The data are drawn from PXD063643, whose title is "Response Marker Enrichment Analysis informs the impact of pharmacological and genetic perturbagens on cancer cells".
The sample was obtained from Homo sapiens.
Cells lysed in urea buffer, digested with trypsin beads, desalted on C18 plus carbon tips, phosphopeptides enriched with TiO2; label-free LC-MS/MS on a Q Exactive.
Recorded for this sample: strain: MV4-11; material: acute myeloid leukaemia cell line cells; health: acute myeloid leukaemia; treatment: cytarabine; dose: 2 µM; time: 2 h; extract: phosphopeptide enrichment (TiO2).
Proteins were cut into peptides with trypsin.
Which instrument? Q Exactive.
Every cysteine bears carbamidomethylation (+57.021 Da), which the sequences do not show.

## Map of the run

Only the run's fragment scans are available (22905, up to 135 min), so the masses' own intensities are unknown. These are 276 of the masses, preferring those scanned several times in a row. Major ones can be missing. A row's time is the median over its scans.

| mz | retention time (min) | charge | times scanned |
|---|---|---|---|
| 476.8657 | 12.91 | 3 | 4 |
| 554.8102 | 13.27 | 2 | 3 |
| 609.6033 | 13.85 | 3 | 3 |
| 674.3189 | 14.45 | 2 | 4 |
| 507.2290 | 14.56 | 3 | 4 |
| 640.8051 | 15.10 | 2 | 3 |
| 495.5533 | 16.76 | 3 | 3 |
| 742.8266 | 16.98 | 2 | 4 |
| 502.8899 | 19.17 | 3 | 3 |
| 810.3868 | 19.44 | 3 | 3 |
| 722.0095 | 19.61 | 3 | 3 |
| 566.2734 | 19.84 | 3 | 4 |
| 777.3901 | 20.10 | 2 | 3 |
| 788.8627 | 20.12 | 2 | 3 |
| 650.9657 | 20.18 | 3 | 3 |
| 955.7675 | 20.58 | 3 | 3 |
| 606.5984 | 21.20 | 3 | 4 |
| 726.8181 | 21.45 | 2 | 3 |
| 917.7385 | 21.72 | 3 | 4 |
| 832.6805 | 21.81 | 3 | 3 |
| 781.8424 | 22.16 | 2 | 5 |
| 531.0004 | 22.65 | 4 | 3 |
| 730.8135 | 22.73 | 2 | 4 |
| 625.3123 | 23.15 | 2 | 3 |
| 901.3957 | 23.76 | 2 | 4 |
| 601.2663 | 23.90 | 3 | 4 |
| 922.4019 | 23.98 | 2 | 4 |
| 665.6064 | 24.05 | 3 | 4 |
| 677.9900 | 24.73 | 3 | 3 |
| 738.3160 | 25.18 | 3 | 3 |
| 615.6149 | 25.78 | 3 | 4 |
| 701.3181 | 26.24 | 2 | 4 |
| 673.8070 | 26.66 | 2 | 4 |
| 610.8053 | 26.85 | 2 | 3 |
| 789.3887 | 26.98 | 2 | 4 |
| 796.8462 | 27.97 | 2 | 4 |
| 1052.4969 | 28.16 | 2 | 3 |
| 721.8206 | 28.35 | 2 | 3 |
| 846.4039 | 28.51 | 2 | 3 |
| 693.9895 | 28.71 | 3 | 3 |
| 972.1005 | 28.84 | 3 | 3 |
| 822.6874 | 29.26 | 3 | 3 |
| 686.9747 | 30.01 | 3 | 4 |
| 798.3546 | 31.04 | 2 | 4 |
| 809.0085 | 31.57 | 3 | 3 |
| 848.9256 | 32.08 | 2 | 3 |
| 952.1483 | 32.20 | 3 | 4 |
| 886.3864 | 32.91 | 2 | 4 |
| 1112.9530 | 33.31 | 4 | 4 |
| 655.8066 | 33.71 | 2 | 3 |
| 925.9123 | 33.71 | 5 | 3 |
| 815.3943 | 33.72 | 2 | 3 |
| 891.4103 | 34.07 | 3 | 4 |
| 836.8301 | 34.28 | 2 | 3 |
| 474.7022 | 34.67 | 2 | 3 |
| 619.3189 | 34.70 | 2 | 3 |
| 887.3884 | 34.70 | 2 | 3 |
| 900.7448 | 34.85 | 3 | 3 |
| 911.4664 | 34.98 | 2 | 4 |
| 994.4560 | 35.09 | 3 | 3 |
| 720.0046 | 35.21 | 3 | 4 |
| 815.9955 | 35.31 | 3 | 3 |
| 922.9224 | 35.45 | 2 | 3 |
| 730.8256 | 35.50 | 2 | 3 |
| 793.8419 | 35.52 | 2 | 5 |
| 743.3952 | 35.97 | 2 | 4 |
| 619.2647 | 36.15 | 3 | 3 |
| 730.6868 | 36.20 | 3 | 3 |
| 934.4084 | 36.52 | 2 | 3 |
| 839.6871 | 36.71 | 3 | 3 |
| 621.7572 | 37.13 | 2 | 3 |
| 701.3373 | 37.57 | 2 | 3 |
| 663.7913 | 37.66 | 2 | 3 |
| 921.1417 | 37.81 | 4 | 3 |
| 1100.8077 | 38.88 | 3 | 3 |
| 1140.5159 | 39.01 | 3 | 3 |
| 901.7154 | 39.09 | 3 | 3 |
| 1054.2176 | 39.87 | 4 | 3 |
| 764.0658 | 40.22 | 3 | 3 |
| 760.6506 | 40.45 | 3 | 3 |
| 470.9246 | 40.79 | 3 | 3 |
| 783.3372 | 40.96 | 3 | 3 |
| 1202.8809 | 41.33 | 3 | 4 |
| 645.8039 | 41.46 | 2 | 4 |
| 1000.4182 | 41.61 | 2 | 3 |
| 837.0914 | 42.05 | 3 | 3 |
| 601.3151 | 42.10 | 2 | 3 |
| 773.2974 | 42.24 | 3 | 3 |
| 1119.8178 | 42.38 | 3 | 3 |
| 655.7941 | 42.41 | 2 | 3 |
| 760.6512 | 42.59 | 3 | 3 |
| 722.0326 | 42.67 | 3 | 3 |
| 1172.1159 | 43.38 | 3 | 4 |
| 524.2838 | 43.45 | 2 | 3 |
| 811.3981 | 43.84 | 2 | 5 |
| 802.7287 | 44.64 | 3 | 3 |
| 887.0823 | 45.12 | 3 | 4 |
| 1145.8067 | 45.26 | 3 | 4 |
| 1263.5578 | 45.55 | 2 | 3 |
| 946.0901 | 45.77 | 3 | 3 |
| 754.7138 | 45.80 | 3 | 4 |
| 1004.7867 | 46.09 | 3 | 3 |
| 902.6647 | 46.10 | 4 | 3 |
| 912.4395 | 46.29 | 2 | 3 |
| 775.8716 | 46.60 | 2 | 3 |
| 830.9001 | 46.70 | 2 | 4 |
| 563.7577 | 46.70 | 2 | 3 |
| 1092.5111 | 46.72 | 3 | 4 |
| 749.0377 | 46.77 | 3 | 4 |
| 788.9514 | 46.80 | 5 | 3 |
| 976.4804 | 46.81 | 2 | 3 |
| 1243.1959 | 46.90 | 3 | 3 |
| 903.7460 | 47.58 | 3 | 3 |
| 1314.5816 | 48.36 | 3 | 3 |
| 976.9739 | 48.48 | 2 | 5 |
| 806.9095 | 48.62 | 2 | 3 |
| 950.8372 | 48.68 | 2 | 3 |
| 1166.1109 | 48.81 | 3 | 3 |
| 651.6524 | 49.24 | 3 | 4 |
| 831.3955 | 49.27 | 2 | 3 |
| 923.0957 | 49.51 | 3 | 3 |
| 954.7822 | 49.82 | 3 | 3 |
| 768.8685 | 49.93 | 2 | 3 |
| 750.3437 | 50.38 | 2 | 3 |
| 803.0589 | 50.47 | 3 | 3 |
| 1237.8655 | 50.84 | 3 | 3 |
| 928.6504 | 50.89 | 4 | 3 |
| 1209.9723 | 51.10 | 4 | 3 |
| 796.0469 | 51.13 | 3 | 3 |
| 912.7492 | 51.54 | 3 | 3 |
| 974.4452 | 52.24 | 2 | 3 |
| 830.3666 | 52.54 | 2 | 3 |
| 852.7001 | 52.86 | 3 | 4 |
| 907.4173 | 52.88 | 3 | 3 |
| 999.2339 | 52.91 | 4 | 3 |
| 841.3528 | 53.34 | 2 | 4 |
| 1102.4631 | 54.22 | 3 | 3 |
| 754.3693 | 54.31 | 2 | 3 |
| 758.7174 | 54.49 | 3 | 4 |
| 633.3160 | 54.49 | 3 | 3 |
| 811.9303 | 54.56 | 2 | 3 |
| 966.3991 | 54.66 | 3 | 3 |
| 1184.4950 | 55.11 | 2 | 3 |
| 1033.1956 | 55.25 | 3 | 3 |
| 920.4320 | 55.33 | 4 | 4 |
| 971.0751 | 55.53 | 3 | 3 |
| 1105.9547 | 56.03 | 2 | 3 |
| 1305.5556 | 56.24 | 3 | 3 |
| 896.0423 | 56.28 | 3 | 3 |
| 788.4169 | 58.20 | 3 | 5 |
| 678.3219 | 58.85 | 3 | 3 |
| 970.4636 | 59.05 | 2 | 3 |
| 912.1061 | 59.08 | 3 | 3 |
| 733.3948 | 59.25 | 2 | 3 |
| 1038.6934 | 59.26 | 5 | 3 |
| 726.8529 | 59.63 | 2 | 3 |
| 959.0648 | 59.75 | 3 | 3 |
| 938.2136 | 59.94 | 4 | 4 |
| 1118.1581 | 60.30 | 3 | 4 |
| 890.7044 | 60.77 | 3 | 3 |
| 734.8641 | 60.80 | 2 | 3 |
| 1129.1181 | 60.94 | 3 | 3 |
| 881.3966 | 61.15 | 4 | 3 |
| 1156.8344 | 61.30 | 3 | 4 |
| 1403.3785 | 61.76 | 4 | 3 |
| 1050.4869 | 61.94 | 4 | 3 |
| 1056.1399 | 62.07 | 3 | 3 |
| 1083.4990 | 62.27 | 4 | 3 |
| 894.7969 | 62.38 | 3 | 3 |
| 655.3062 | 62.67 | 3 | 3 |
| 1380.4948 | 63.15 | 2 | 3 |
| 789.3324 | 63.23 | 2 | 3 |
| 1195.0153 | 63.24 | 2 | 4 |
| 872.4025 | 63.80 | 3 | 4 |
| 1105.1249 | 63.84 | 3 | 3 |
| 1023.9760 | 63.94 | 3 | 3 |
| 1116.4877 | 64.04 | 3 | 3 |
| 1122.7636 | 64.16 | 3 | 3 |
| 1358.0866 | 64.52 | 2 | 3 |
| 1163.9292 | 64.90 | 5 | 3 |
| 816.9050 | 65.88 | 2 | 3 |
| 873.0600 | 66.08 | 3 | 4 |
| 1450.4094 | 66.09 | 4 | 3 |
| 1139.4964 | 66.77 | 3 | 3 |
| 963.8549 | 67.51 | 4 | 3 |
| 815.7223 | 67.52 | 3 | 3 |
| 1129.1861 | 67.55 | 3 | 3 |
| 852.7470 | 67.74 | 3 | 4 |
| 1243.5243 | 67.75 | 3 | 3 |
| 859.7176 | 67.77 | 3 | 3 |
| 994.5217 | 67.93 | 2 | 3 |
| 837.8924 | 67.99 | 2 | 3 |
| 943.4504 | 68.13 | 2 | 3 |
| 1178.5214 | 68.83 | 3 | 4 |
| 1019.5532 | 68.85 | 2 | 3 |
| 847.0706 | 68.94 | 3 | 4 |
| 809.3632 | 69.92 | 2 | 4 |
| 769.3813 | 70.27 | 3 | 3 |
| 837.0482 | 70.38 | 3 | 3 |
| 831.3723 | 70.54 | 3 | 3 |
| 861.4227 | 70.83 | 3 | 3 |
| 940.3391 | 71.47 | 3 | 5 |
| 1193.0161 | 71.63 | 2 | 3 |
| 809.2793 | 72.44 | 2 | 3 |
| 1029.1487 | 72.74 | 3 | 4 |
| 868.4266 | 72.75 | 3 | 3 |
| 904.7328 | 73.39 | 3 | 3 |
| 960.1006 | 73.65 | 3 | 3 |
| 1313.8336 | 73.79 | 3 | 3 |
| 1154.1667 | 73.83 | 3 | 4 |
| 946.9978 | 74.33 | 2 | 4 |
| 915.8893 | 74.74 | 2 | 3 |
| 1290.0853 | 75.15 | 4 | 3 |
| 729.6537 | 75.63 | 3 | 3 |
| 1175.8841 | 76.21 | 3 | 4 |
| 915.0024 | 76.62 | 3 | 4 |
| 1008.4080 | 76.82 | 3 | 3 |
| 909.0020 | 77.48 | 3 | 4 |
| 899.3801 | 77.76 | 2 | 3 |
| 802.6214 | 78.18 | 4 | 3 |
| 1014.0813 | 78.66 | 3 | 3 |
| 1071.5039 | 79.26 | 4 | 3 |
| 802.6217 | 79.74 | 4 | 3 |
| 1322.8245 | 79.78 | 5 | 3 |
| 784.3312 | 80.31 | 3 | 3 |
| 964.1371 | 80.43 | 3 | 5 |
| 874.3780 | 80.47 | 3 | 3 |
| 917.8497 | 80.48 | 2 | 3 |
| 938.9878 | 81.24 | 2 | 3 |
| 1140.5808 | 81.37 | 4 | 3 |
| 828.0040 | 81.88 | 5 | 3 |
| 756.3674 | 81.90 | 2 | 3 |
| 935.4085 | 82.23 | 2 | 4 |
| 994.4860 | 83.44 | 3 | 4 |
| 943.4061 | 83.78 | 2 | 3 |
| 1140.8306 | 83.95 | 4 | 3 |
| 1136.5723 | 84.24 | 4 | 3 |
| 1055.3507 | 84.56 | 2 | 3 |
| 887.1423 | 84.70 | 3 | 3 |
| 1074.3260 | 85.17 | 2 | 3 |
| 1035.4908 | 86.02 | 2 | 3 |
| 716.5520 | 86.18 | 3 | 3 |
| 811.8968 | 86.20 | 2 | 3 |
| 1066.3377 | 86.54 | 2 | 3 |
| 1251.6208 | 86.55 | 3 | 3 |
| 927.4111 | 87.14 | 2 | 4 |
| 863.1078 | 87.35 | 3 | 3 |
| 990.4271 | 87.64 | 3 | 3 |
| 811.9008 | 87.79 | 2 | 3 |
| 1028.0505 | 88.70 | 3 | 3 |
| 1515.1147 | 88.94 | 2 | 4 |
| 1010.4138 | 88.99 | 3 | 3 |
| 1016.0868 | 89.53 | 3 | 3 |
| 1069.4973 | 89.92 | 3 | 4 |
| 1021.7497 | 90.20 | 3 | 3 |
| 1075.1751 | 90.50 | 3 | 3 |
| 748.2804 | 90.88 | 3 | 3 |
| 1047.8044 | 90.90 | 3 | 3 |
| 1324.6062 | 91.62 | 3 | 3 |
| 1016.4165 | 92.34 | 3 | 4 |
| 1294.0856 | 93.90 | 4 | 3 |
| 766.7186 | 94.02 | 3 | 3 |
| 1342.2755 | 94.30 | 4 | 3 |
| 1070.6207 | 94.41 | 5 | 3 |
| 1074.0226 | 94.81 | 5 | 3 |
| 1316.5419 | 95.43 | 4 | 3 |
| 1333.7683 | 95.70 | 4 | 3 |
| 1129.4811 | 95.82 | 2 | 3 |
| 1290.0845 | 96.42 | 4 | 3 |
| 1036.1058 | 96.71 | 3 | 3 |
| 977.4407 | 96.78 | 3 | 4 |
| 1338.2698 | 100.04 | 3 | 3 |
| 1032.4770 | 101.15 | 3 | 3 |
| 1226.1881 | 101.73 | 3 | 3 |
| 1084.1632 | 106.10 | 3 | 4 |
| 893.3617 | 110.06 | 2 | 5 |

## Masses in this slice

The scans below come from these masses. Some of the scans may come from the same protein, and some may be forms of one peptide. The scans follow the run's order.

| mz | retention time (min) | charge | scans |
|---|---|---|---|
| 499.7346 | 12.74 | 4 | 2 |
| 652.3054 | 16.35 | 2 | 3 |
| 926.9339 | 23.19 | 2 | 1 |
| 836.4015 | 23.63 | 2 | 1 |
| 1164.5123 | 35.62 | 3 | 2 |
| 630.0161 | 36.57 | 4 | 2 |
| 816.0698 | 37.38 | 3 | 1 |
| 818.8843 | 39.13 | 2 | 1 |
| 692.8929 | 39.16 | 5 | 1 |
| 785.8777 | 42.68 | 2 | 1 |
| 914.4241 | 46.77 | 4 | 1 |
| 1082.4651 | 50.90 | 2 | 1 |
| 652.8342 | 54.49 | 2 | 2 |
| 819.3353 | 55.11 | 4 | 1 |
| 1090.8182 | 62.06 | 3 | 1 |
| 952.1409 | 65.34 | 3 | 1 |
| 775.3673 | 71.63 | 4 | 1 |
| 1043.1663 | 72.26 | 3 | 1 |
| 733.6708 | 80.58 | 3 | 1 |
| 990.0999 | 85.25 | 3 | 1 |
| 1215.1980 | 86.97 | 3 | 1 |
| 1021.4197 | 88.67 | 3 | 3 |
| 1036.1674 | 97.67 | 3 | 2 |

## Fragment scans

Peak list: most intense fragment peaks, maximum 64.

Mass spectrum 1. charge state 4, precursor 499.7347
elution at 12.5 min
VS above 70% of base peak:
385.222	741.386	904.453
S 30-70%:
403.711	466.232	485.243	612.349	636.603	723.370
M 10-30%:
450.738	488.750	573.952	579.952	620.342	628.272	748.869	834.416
Putative IDs:
* TS[+79.9663]SKHKEDVYENLHTK (prob. 0.35)
* TSS[+79.9663]KHKEDVYENLHTK (prob. 0.30)
* T[+79.9663]SSKHKEDVYENLHTK (prob. 0.20)
Same sequence; the site is what is uncertain.
Source protein: Tyrosine-protein phosphatase non-receptor type 6 (PTPN6, P29350)
Annotation for the leading candidate: 385.222 [y3], 612.349 [y5], 741.386 [y6], 904.453 [y7], 628.272 [b10^2+], 723.370 [y6-H2O]

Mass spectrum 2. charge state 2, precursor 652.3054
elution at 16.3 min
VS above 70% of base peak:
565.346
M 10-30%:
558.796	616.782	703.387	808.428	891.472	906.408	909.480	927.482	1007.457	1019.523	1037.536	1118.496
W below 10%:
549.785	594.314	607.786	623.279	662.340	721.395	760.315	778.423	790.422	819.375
Putative IDs:
* APQTSSS[+79.9663]PPPVR (prob. 0.75)
* APQTSS[+79.9663]SPPPVR (prob. 0.20)
Same sequence; the site is what is uncertain.
Source protein: Serine/arginine repetitive matrix protein 1 (SRRM1, Q8IYB3)
Annotation for the leading candidate: 565.346 [y5], 819.375 [y7], 906.408 [y8], 1007.457 [y9], 616.782 [y11^2+], 721.395 [y7-H3PO4], 808.428 [y8-H3PO4], 909.480 [y9-H3PO4], 1037.536 [y10-H3PO4], 1118.496 [y10-NH3], 607.786 [y11-H2O^2+]

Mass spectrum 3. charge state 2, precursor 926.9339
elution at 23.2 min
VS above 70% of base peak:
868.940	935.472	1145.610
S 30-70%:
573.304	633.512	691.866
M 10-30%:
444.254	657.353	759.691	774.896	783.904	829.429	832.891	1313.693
Putative IDs:
* TSPSS[+79.9663]PAPLPHQEATPR (prob. 0.85)
Source protein: Anion exchange protein 2 (SLC4A2, P04920)
Annotation: 444.254 [y4], 573.304 [y5], 935.472 [y8], 1145.610 [y10], 1313.693 [y12], 657.353 [y12^2+], 832.891 [y15^2+], 691.866 [y13-H3PO4^2+], 783.904 [y15-H3PO4^2+]

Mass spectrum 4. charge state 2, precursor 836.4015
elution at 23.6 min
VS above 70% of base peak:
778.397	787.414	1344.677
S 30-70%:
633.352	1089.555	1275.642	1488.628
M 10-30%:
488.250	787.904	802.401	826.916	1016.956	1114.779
Putative IDs:
* KTS[+79.9663]SVSSISQVSPER (prob. 0.60)
* KTSS[+79.9663]VSSISQVSPER (prob. 0.25)
Same sequence; the site is what is uncertain.
Source protein: Phosphatidylinositol 4-kinase alpha (PI4KA, P42356)
Annotation for the leading candidate: 488.250 [y4], 802.401 [y7], 1089.555 [y10], 1275.642 [y12], 1344.677 [y13-H3PO4], 787.414 [prec-H3PO4^2+]

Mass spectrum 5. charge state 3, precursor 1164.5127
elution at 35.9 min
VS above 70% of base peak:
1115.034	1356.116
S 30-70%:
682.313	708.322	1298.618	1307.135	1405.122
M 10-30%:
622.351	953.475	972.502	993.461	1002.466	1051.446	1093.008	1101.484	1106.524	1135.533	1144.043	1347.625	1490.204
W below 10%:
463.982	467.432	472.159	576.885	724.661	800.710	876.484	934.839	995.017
Putative IDs:
* GGQGDPAVPAQQPADPSTPERQS[+79.9663]S[+79.9663]PSGSEQLVR isolated at M+1 (prob. 0.20)
* GGQGDPAVPAQQPADPS[+79.9663]TPERQSS[+79.9663]PSGSEQLVR isolated at M+1 (prob. 0.15)
* GGQGDPAVPAQQPADPST[+79.9663]PERQSS[+79.9663]PSGSEQLVR isolated at M+1 (prob. 0.15)
Same sequence; the site is what is uncertain.
Source protein: Zinc finger protein 185 (ZNF185, O15231), if the peptide is right
Annotation for the leading candidate: 972.502 [y9], 1051.446 [y18^2+], 1405.122 [y25^2+], 682.313 [b8], 1106.524 [b12], 1093.008 [b22^2+], 1002.466 [y18-H3PO4^2+], 1144.043 [y21-H3PO4^2+], 1356.116 [y25-H3PO4^2+]

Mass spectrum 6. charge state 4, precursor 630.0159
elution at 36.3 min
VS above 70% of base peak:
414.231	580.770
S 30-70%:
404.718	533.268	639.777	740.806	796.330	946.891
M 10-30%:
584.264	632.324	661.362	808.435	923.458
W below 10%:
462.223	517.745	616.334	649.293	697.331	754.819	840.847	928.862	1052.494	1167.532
Putative IDs:
* IYHLPDAES[+79.9663]DEDEDFKEQTR (prob. 0.85)
Source protein: Septin-2 (SEPTIN2, Q15019)
Annotation: 533.268 [y4], 661.362 [y5], 808.435 [y6], 404.718 [y6^2+], 923.458 [y7], 1052.494 [y8], 1167.532 [y9], 584.264 [y9^2+], 928.862 [b15^2+], 517.745 [y8-H2O^2+], 639.777 [y10-H2O^2+], 740.806 [y12-H3PO4^2+], 840.847 [y14-H3PO4^2+], 946.891 [y16-H3PO4^2+]

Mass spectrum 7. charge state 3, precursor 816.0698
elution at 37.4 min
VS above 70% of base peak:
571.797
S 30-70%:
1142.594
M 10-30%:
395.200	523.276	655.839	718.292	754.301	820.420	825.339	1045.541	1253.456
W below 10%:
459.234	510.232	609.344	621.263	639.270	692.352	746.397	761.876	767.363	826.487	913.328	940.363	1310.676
Putative IDs:
* AKSELTLT[+79.9663]PDPAPPMAHSPLHR (prob. 0.50)
* AKS[+79.9663]ELTLTPDPAPPMAHSPLHR (prob. 0.25)
* AKSELT[+79.9663]LTPDPAPPMAHSPLHR (prob. 0.15)
Same sequence; the site is what is uncertain.
Source protein: Sphingosine kinase 2 (SPHK2, Q9NRA0)
Annotation for the leading candidate: 609.344 [y5], 746.397 [y6], 1045.541 [y9], 523.276 [y9^2+], 1142.594 [y10], 571.797 [y10^2+], 1310.676 [y12], 655.839 [y12^2+], 761.876 [y14^2+]

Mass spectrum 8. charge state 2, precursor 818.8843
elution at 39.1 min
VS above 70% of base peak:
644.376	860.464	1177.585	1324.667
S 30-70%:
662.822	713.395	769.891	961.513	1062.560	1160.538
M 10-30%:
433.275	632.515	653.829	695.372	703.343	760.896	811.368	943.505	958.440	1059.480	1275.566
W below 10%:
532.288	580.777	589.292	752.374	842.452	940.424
Putative IDs:
* LTFDTTFS[+79.9663]PNTGKK (prob. 0.99)
Source protein: Non-selective voltage-gated ion channel VDAC2 (VDAC2, P45880)
Annotation: 433.275 [y4], 644.376 [y6], 811.368 [y7], 958.440 [y8], 1059.480 [y9], 1160.538 [y10], 580.777 [y10^2+], 1275.566 [y11], 713.395 [y7-H3PO4], 860.464 [y8-H3PO4], 940.424 [y8-H2O], 961.513 [y9-H3PO4], 1062.560 [y10-H3PO4], 1177.585 [y11-H3PO4], 589.292 [y11-H3PO4^2+], 1324.667 [y12-H3PO4], 662.822 [y12-H3PO4^2+], 769.891 [prec-H3PO4^2+]

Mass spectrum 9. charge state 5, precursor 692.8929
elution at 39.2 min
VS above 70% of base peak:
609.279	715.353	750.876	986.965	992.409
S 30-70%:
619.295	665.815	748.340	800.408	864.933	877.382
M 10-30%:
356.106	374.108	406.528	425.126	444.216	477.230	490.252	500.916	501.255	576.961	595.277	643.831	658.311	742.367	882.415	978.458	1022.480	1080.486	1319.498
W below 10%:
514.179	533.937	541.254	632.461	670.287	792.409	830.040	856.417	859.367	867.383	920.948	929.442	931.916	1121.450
Putative IDs:
* CGSGPVHISGQHLVAVEEDAES[+79.9663]EDEEEEDVK (prob. 0.99)
Source protein: Nucleophosmin (NPM1, P06748)
Annotation: 490.252 [y4], 619.295 [y5], 748.340 [y6], 877.382 [y7], 992.409 [y8], 1121.450 [y9], 1080.486 [b11], 609.279 [b12^2+], 406.528 [b12^3+], 665.815 [b13^2+], 444.216 [b13^3+], 715.353 [b14^2+], 477.230 [b14^3+], 750.876 [b15^2+], 500.916 [b15^3+], 800.408 [b16^2+], 533.937 [b16^3+], 864.933 [b17^2+], 576.961 [b17^3+], 929.442 [b18^2+], 986.965 [b19^2+], 658.311 [b19^3+], 1022.480 [b20^2+], 859.367 [y7-H2O], 1319.498 [y11-H3PO4], 742.367 [b15-NH3^2+], 856.417 [b17-NH3^2+], 920.948 [b18-NH3^2+], 978.458 [b19-NH3^2+], 501.255 [b15^3+ iso1]

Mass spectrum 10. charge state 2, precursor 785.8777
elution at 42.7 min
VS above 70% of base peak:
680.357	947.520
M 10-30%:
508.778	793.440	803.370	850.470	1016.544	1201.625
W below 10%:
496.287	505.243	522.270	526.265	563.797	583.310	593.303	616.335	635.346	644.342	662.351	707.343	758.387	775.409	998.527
Putative IDs:
* ASIGQS[+79.9663]PGLPSTTFK (prob. 0.99)
Source protein: Regulation of nuclear pre-mRNA domain-containing protein 2 (RPRD2, Q5VT52)
Annotation: 583.310 [y5], 680.357 [y6], 793.440 [y7], 850.470 [y8], 947.520 [y9], 662.351 [y6-H2O], 1016.544 [y10-H3PO4], 508.778 [y10-H3PO4^2+], 1201.625 [y12-H3PO4], 526.265 [b6-H3PO4]

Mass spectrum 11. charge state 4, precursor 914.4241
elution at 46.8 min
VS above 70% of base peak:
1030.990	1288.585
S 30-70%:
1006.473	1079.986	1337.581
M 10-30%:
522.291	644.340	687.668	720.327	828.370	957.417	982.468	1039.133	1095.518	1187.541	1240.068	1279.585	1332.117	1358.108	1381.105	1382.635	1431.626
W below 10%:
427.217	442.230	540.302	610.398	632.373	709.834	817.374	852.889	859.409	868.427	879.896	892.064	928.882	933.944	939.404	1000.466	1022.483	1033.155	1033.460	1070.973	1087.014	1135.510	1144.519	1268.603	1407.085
Putative IDs:
* DLPTIPGVTSPSSDEPPMEASQSHLRNS[+79.9663]PEDKR (prob. 0.70)
* DLPTIPGVTSPSSDEPPMEASQS[+79.9663]HLRNSPEDKR (prob. 0.15)
Same sequence; the site is what is uncertain.
Source protein: Eukaryotic translation initiation factor 4E-binding protein 1 (EIF4EBP1, Q13541)
Annotation for the leading candidate: 644.340 [y5], 709.834 [y11^2+], 817.374 [y13^2+], 852.889 [y14^2+], 1079.986 [y18^2+], 720.327 [y18^3+], 1144.519 [y19^2+], 1337.581 [y23^2+], 892.064 [y23^3+], 1381.105 [y24^2+], 1431.626 [y25^2+], 1039.133 [y28^3+], 427.217 [b4], 540.302 [b5], 868.427 [y15-H3PO4^2+], 933.944 [y16-H3PO4^2+], 982.468 [y17-H3PO4^2+], 1030.990 [y18-H3PO4^2+], 1070.973 [y18-H2O^2+], 1095.518 [y19-H3PO4^2+], 1135.510 [y19-H2O^2+], 1240.068 [y22-H3PO4^2+], 1288.585 [y23-H3PO4^2+], 1332.117 [y24-H3PO4^2+], 1382.635 [y25-H3PO4^2+], 522.291 [b5-H2O], 442.230 [int(PGVTS)]

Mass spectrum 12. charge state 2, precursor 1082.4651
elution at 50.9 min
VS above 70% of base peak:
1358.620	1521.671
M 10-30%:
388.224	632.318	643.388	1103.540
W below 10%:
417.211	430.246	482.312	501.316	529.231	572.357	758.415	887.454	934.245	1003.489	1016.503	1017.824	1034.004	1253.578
Putative IDs:
* TMALQYGS[+79.9663]ESEEDAALAAAR (prob. 0.85)
* TMALQYGSES[+79.9663]EEDAALAAAR (prob. 0.15)
Same sequence; the site is what is uncertain.
Source protein: Protein polybromo-1 (PBRM1, Q86U86)
Annotation for the leading candidate: 388.224 [y4], 501.316 [y5], 572.357 [y6], 643.388 [y7], 758.415 [y8], 887.454 [y9], 1016.503 [y10], 1103.540 [y11], 417.211 [b4], 1358.620 [y14-H3PO4], 1521.671 [y15-H3PO4]

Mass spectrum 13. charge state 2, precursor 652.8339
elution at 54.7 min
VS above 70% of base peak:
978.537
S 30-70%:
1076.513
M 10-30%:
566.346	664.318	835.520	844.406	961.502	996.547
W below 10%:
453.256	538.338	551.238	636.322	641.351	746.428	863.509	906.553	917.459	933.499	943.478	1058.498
Putative IDs:
* RLS[+79.9663]NLPTVDPI (prob. 0.90)
Source protein: Protein polybromo-1 (PBRM1, Q86U86)
Annotation: 641.351 [y6], 551.238 [b4], 664.318 [b5], 1076.513 [b9], 453.256 [b4-H3PO4], 566.346 [b5-H3PO4], 844.406 [b7-H2O], 863.509 [b8-H3PO4], 943.478 [b8-H2O], 978.537 [b9-H3PO4], 1058.498 [b9-H2O], 636.322 [a5]

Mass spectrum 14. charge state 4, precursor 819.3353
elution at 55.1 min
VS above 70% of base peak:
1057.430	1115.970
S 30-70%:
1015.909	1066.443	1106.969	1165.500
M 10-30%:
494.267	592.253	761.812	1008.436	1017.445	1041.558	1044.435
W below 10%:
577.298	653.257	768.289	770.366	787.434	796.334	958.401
Putative IDs:
* AKS[+79.9663]PQPPVEEEDEHFDDTVVCLDTYNC (prob. 0.90)
Source protein: Heterogeneous nuclear ribonucleoprotein U (HNRNPU, Q00839)
Annotation: 592.253 [b5], 958.401 [b16^2+], 1015.909 [b17^2+], 1066.443 [b18^2+], 1115.970 [b19^2+], 1165.500 [b20^2+], 768.289 [y6-NH3], 1017.445 [b18-H3PO4^2+], 1057.430 [b18-H2O^2+], 1106.969 [b19-H2O^2+]

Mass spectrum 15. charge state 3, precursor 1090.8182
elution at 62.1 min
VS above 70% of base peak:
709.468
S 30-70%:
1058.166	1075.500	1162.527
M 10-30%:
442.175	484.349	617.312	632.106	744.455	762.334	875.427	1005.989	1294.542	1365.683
Putative IDs:
* RDDFLDLAESPN[+0.9840]ASDTECS[+79.9663]DEIPLKVPR (prob. 0.30)
* RDDFLDLAESPNASDTECS[+79.9663]DEIPLKVPR isolated at M+1 (prob. 0.10)
* RDDFLDLAESPNAS[+79.9663]DTECSDEIPLKVPR isolated at M+1 (prob. 0.10)
* RDDFLDLAESPNASDT[+79.9663]ECSDEIPLKVPR isolated at M+1 (prob. 0.05)
Source protein: GRAM domain-containing protein 4 (GRAMD4, Q6IC98), if the peptide is right
Annotation for the leading candidate: 709.468 [y6], 617.312 [y10^2+], 762.334 [b6], 875.427 [b7], 1075.500 [b9], 1162.527 [b10], 1058.166 [prec-H3PO4^3+]

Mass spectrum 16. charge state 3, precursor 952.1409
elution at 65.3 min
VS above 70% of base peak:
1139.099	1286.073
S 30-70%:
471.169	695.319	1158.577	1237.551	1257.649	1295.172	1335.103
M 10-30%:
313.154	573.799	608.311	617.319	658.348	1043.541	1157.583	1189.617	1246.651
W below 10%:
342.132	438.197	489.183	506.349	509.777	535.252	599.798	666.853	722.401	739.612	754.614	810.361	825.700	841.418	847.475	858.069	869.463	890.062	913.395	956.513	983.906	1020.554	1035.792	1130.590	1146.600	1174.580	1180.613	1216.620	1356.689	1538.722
Putative IDs:
* SVPNTPLRPNQQS[+79.9663]VVNSSFSELFVK (prob. 0.50)
* SVPNT[+79.9663]PLRPNQQSVVNSSFSELFVK (prob. 0.20)
* S[+79.9663]VPNTPLRPNQQSVVNSSFSELFVK (prob. 0.20)
Same sequence; the site is what is uncertain.
Source protein: Thyroid receptor-interacting protein 11 (TRIP11, Q15643)
Annotation for the leading candidate: 722.401 [y6], 869.463 [y7], 956.513 [y8], 1043.541 [y9], 1157.583 [y10], 666.853 [b12^2+], 847.475 [b8-H2O], 658.348 [b12-NH3^2+]

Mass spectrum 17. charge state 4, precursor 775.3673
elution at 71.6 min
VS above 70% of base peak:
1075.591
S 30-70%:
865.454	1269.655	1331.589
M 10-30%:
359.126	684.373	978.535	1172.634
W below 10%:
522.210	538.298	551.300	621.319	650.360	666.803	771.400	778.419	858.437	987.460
Putative IDs:
* QIKT[+79.9663]FAM[+15.9949]KYSQAN[+0.9840]MDAPPLSPYPFVR isolated at M+1 (prob. 0.20)
* QIKTFAM[+15.9949]KY[+79.9663]SQANMDAPPLSPYPFVR isolated at M+2 (prob. 0.10)
* QIKTFAM[+15.9949]KYS[+79.9663]QANMDAPPLSPYPFVR isolated at M+2 (prob. 0.10)
* QIKT[+79.9663]FAMKYSQANM[+15.9949]DAPPLSPYPFVR isolated at M+2 (prob. 0.05)
Source protein: Retinoblastoma-like protein 2 (RBL2, Q08999), if the peptide is right
Annotation for the leading candidate: 778.419 [y6], 865.454 [y7], 978.535 [y8], 1075.591 [y9], 538.298 [y9^2+], 1172.634 [y10]

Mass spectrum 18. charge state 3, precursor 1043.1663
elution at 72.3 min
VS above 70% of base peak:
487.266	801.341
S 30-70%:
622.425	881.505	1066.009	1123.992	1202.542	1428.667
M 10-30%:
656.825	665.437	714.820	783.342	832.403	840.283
Putative IDs:
* VVLGDGVQLPPGDYSTTPGGT[+79.9663]LFSTTPGGTR (prob. 0.30)
* VVLGDGVQLPPGDYSTTPGGTLFS[+79.9663]TTPGGTR (prob. 0.15)
* VVLGDGVQLPPGDYSTTPGGTLFSTT[+79.9663]PGGTR (prob. 0.05)
Same sequence; the site is what is uncertain.
Source protein: Eukaryotic translation initiation factor 4E-binding protein 1 (EIF4EBP1, Q13541), if the peptide is right
Annotation for the leading candidate: 487.266 [y5], 1428.667 [y14], 714.820 [y14^2+], 1123.992 [y22^2+], 881.505 [b9]

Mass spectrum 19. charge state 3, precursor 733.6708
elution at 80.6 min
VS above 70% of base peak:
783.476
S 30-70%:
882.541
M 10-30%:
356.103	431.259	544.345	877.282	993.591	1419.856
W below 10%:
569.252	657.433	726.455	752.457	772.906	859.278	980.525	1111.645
Putative IDs:
* EDEMEENLTQVGS[+79.9663]ILGNLK (prob. 0.90)
Source protein: Synaptosomal-associated protein 23 (SNAP23, O00161)
Annotation: 431.259 [y4], 544.345 [y5], 657.433 [y6], 980.525 [y9], 877.282 [b7], 726.455 [y7-H3PO4], 783.476 [y8-H3PO4], 882.541 [y9-H3PO4], 1111.645 [y11-H3PO4], 356.103 [b3-H2O], 859.278 [b7-H2O]

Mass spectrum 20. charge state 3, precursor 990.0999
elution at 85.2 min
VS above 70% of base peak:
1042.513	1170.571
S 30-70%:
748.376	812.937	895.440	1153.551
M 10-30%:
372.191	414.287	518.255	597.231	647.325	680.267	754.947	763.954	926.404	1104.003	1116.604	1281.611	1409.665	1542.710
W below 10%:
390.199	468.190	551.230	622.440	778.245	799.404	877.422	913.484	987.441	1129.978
Putative IDs:
* EFLEPDS[+79.9663]WETLDQQQFFTEEELK (prob. 0.45)
* EFLEPDSWET[+79.9663]LDQQQFFTEEELK (prob. 0.40)
Same sequence; the site is what is uncertain.
Source protein: Nucleobindin-2 (NUCB2, P80303)
Annotation for the leading candidate: 647.325 [y5], 748.376 [y6], 895.440 [y7], 1042.513 [y8], 1170.571 [y9], 390.199 [b3], 877.422 [y7-H2O], 1153.551 [y9-NH3], 1281.611 [y10-NH3], 1409.665 [y11-NH3], 372.191 [b3-H2O]

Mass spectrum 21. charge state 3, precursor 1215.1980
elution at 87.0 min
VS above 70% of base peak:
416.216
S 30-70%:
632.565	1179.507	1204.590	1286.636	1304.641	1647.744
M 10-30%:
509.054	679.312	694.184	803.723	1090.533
Putative IDs:
* ADPNHLVDDLLTPCS[+79.9663]PGDPGAIEMTWMDVPGDK (prob. 0.50)
Source protein: Vacuolar protein sorting-associated protein 4B (VPS4B, O75351), if the peptide is right
Annotation: 416.216 [y4], 1179.507 [y10], 1090.533 [b10], 1304.641 [b12], 1286.636 [b12-H2O]

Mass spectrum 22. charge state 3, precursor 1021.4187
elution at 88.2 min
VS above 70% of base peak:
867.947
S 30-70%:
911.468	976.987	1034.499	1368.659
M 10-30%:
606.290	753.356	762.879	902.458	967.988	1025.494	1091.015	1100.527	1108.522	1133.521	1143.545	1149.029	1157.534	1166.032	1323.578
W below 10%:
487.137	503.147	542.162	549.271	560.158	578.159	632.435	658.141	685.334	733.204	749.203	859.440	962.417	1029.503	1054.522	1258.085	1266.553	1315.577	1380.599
Putative IDs: not identified

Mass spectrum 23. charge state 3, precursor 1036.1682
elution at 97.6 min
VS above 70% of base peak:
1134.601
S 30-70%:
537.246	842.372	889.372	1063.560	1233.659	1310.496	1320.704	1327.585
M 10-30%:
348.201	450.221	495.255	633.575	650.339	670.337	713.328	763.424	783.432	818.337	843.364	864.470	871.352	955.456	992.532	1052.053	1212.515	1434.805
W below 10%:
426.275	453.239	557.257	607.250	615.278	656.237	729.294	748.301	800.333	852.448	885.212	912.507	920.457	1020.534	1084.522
Putative IDs:
* S[+79.9663]MSETGTAAAP[+15.9949]GVSSELLSVAAQTLLSSDTK isolated at M+1 (prob. 0.30)
* S[+79.9663]M[+15.9949]SETGTAAAPGVSSELLSVAAQTLLSSDTK isolated at M+1 (prob. 0.20)
* SM[+15.9949]S[+79.9663]ETGTAAAPGVSSELLSVAAQTLLSSDTK isolated at M+1 (prob. 0.15)
* SM[+15.9949]SETGT[+79.9663]AAAPGVSSELLSVAAQTLLSSDTK isolated at M+1 (prob. 0.10)
Same sequence; the site is what is uncertain.
Source protein: Protein capicua homolog (CIC, Q96RK0), if the peptide is right
Annotation for the leading candidate: 450.221 [y4], 537.246 [y5], 650.339 [y6], 763.424 [y7], 864.470 [y8], 992.532 [y9], 1063.560 [y10], 1134.601 [y11], 1233.659 [y12], 1320.704 [y13], 818.337 [b9-H3PO4], 889.372 [b10-H3PO4]

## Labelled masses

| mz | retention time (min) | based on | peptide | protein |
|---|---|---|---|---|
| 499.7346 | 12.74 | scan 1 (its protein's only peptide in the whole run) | TS[+79.9663]SKHKEDVYENLHTK (site uncertain) | PTPN6 (rests on one peptide) |
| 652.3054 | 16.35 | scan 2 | APQTSSS[+79.9663]PPPVR (site uncertain) | SRRM1 |
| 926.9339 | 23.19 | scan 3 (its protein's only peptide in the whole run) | TSPSS[+79.9663]PAPLPHQEATPR | SLC4A2 (rests on one peptide) |
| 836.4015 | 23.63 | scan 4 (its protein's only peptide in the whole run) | KTS[+79.9663]SVSSISQVSPER (site uncertain) | PI4KA (rests on one peptide) |
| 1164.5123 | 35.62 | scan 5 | GGQGDPAVPAQQPADPSTPERQS[+79.9663]S[+79.9663]PSGSEQLVR isolated at M+1 (only a guess) | ZNF185, if the peptide is right |
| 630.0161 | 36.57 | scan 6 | IYHLPDAES[+79.9663]DEDEDFKEQTR | SEPTIN2 |
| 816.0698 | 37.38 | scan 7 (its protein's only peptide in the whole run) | AKSELTLT[+79.9663]PDPAPPMAHSPLHR (site uncertain) | SPHK2 (rests on one peptide) |
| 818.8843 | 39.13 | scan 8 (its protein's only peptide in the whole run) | LTFDTTFS[+79.9663]PNTGKK | VDAC2 (rests on one peptide) |
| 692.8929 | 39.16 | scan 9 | CGSGPVHISGQHLVAVEEDAES[+79.9663]EDEEEEDVK | NPM1 |
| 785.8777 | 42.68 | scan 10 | ASIGQS[+79.9663]PGLPSTTFK | RPRD2 |
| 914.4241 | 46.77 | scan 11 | DLPTIPGVTSPSSDEPPMEASQSHLRNS[+79.9663]PEDKR (site uncertain) | EIF4EBP1 |
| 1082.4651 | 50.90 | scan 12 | TMALQYGS[+79.9663]ESEEDAALAAAR (site uncertain) | PBRM1 |
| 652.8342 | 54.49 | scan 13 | RLS[+79.9663]NLPTVDPI | PBRM1 |
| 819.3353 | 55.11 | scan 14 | AKS[+79.9663]PQPPVEEEDEHFDDTVVCLDTYNC | HNRNPU |
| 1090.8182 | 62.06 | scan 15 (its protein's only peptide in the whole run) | RDDFLDLAESPN[+0.9840]ASDTECS[+79.9663]DEIPLKVPR (only a guess) | GRAMD4, if the peptide is right (rests on one peptide) |
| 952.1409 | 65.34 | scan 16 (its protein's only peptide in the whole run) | SVPNTPLRPNQQS[+79.9663]VVNSSFSELFVK (site uncertain) | TRIP11 (rests on one peptide) |
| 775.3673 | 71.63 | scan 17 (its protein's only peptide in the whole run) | QIKT[+79.9663]FAM[+15.9949]KYSQAN[+0.9840]MDAPPLSPYPFVR isolated at M+1 (only a guess) | RBL2, if the peptide is right (rests on one peptide) |
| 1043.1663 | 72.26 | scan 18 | VVLGDGVQLPPGDYSTTPGGT[+79.9663]LFSTTPGGTR (only a guess) | EIF4EBP1, if the peptide is right |
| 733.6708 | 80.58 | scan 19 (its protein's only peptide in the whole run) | EDEMEENLTQVGS[+79.9663]ILGNLK | SNAP23 (rests on one peptide) |
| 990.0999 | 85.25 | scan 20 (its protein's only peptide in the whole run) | EFLEPDS[+79.9663]WETLDQQQFFTEEELK (site uncertain) | NUCB2 (rests on one peptide) |
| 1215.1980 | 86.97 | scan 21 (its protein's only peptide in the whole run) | ADPNHLVDDLLTPCS[+79.9663]PGDPGAIEMTWMDVPGDK (uncertain) | VPS4B, if the peptide is right (rests on one peptide) |
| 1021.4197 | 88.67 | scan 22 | unknown | - |
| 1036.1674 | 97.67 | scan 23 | S[+79.9663]MSETGTAAAP[+15.9949]GVSSELLSVAAQTLLSSDTK isolated at M+1 (only a guess) | CIC, if the peptide is right |

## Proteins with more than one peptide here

- Scans 12 and 13: 2 peptides of Protein polybromo-1 (PBRM1, Q86U86). These scans cover residues 37-47 and 346-365 of its 1689 residues.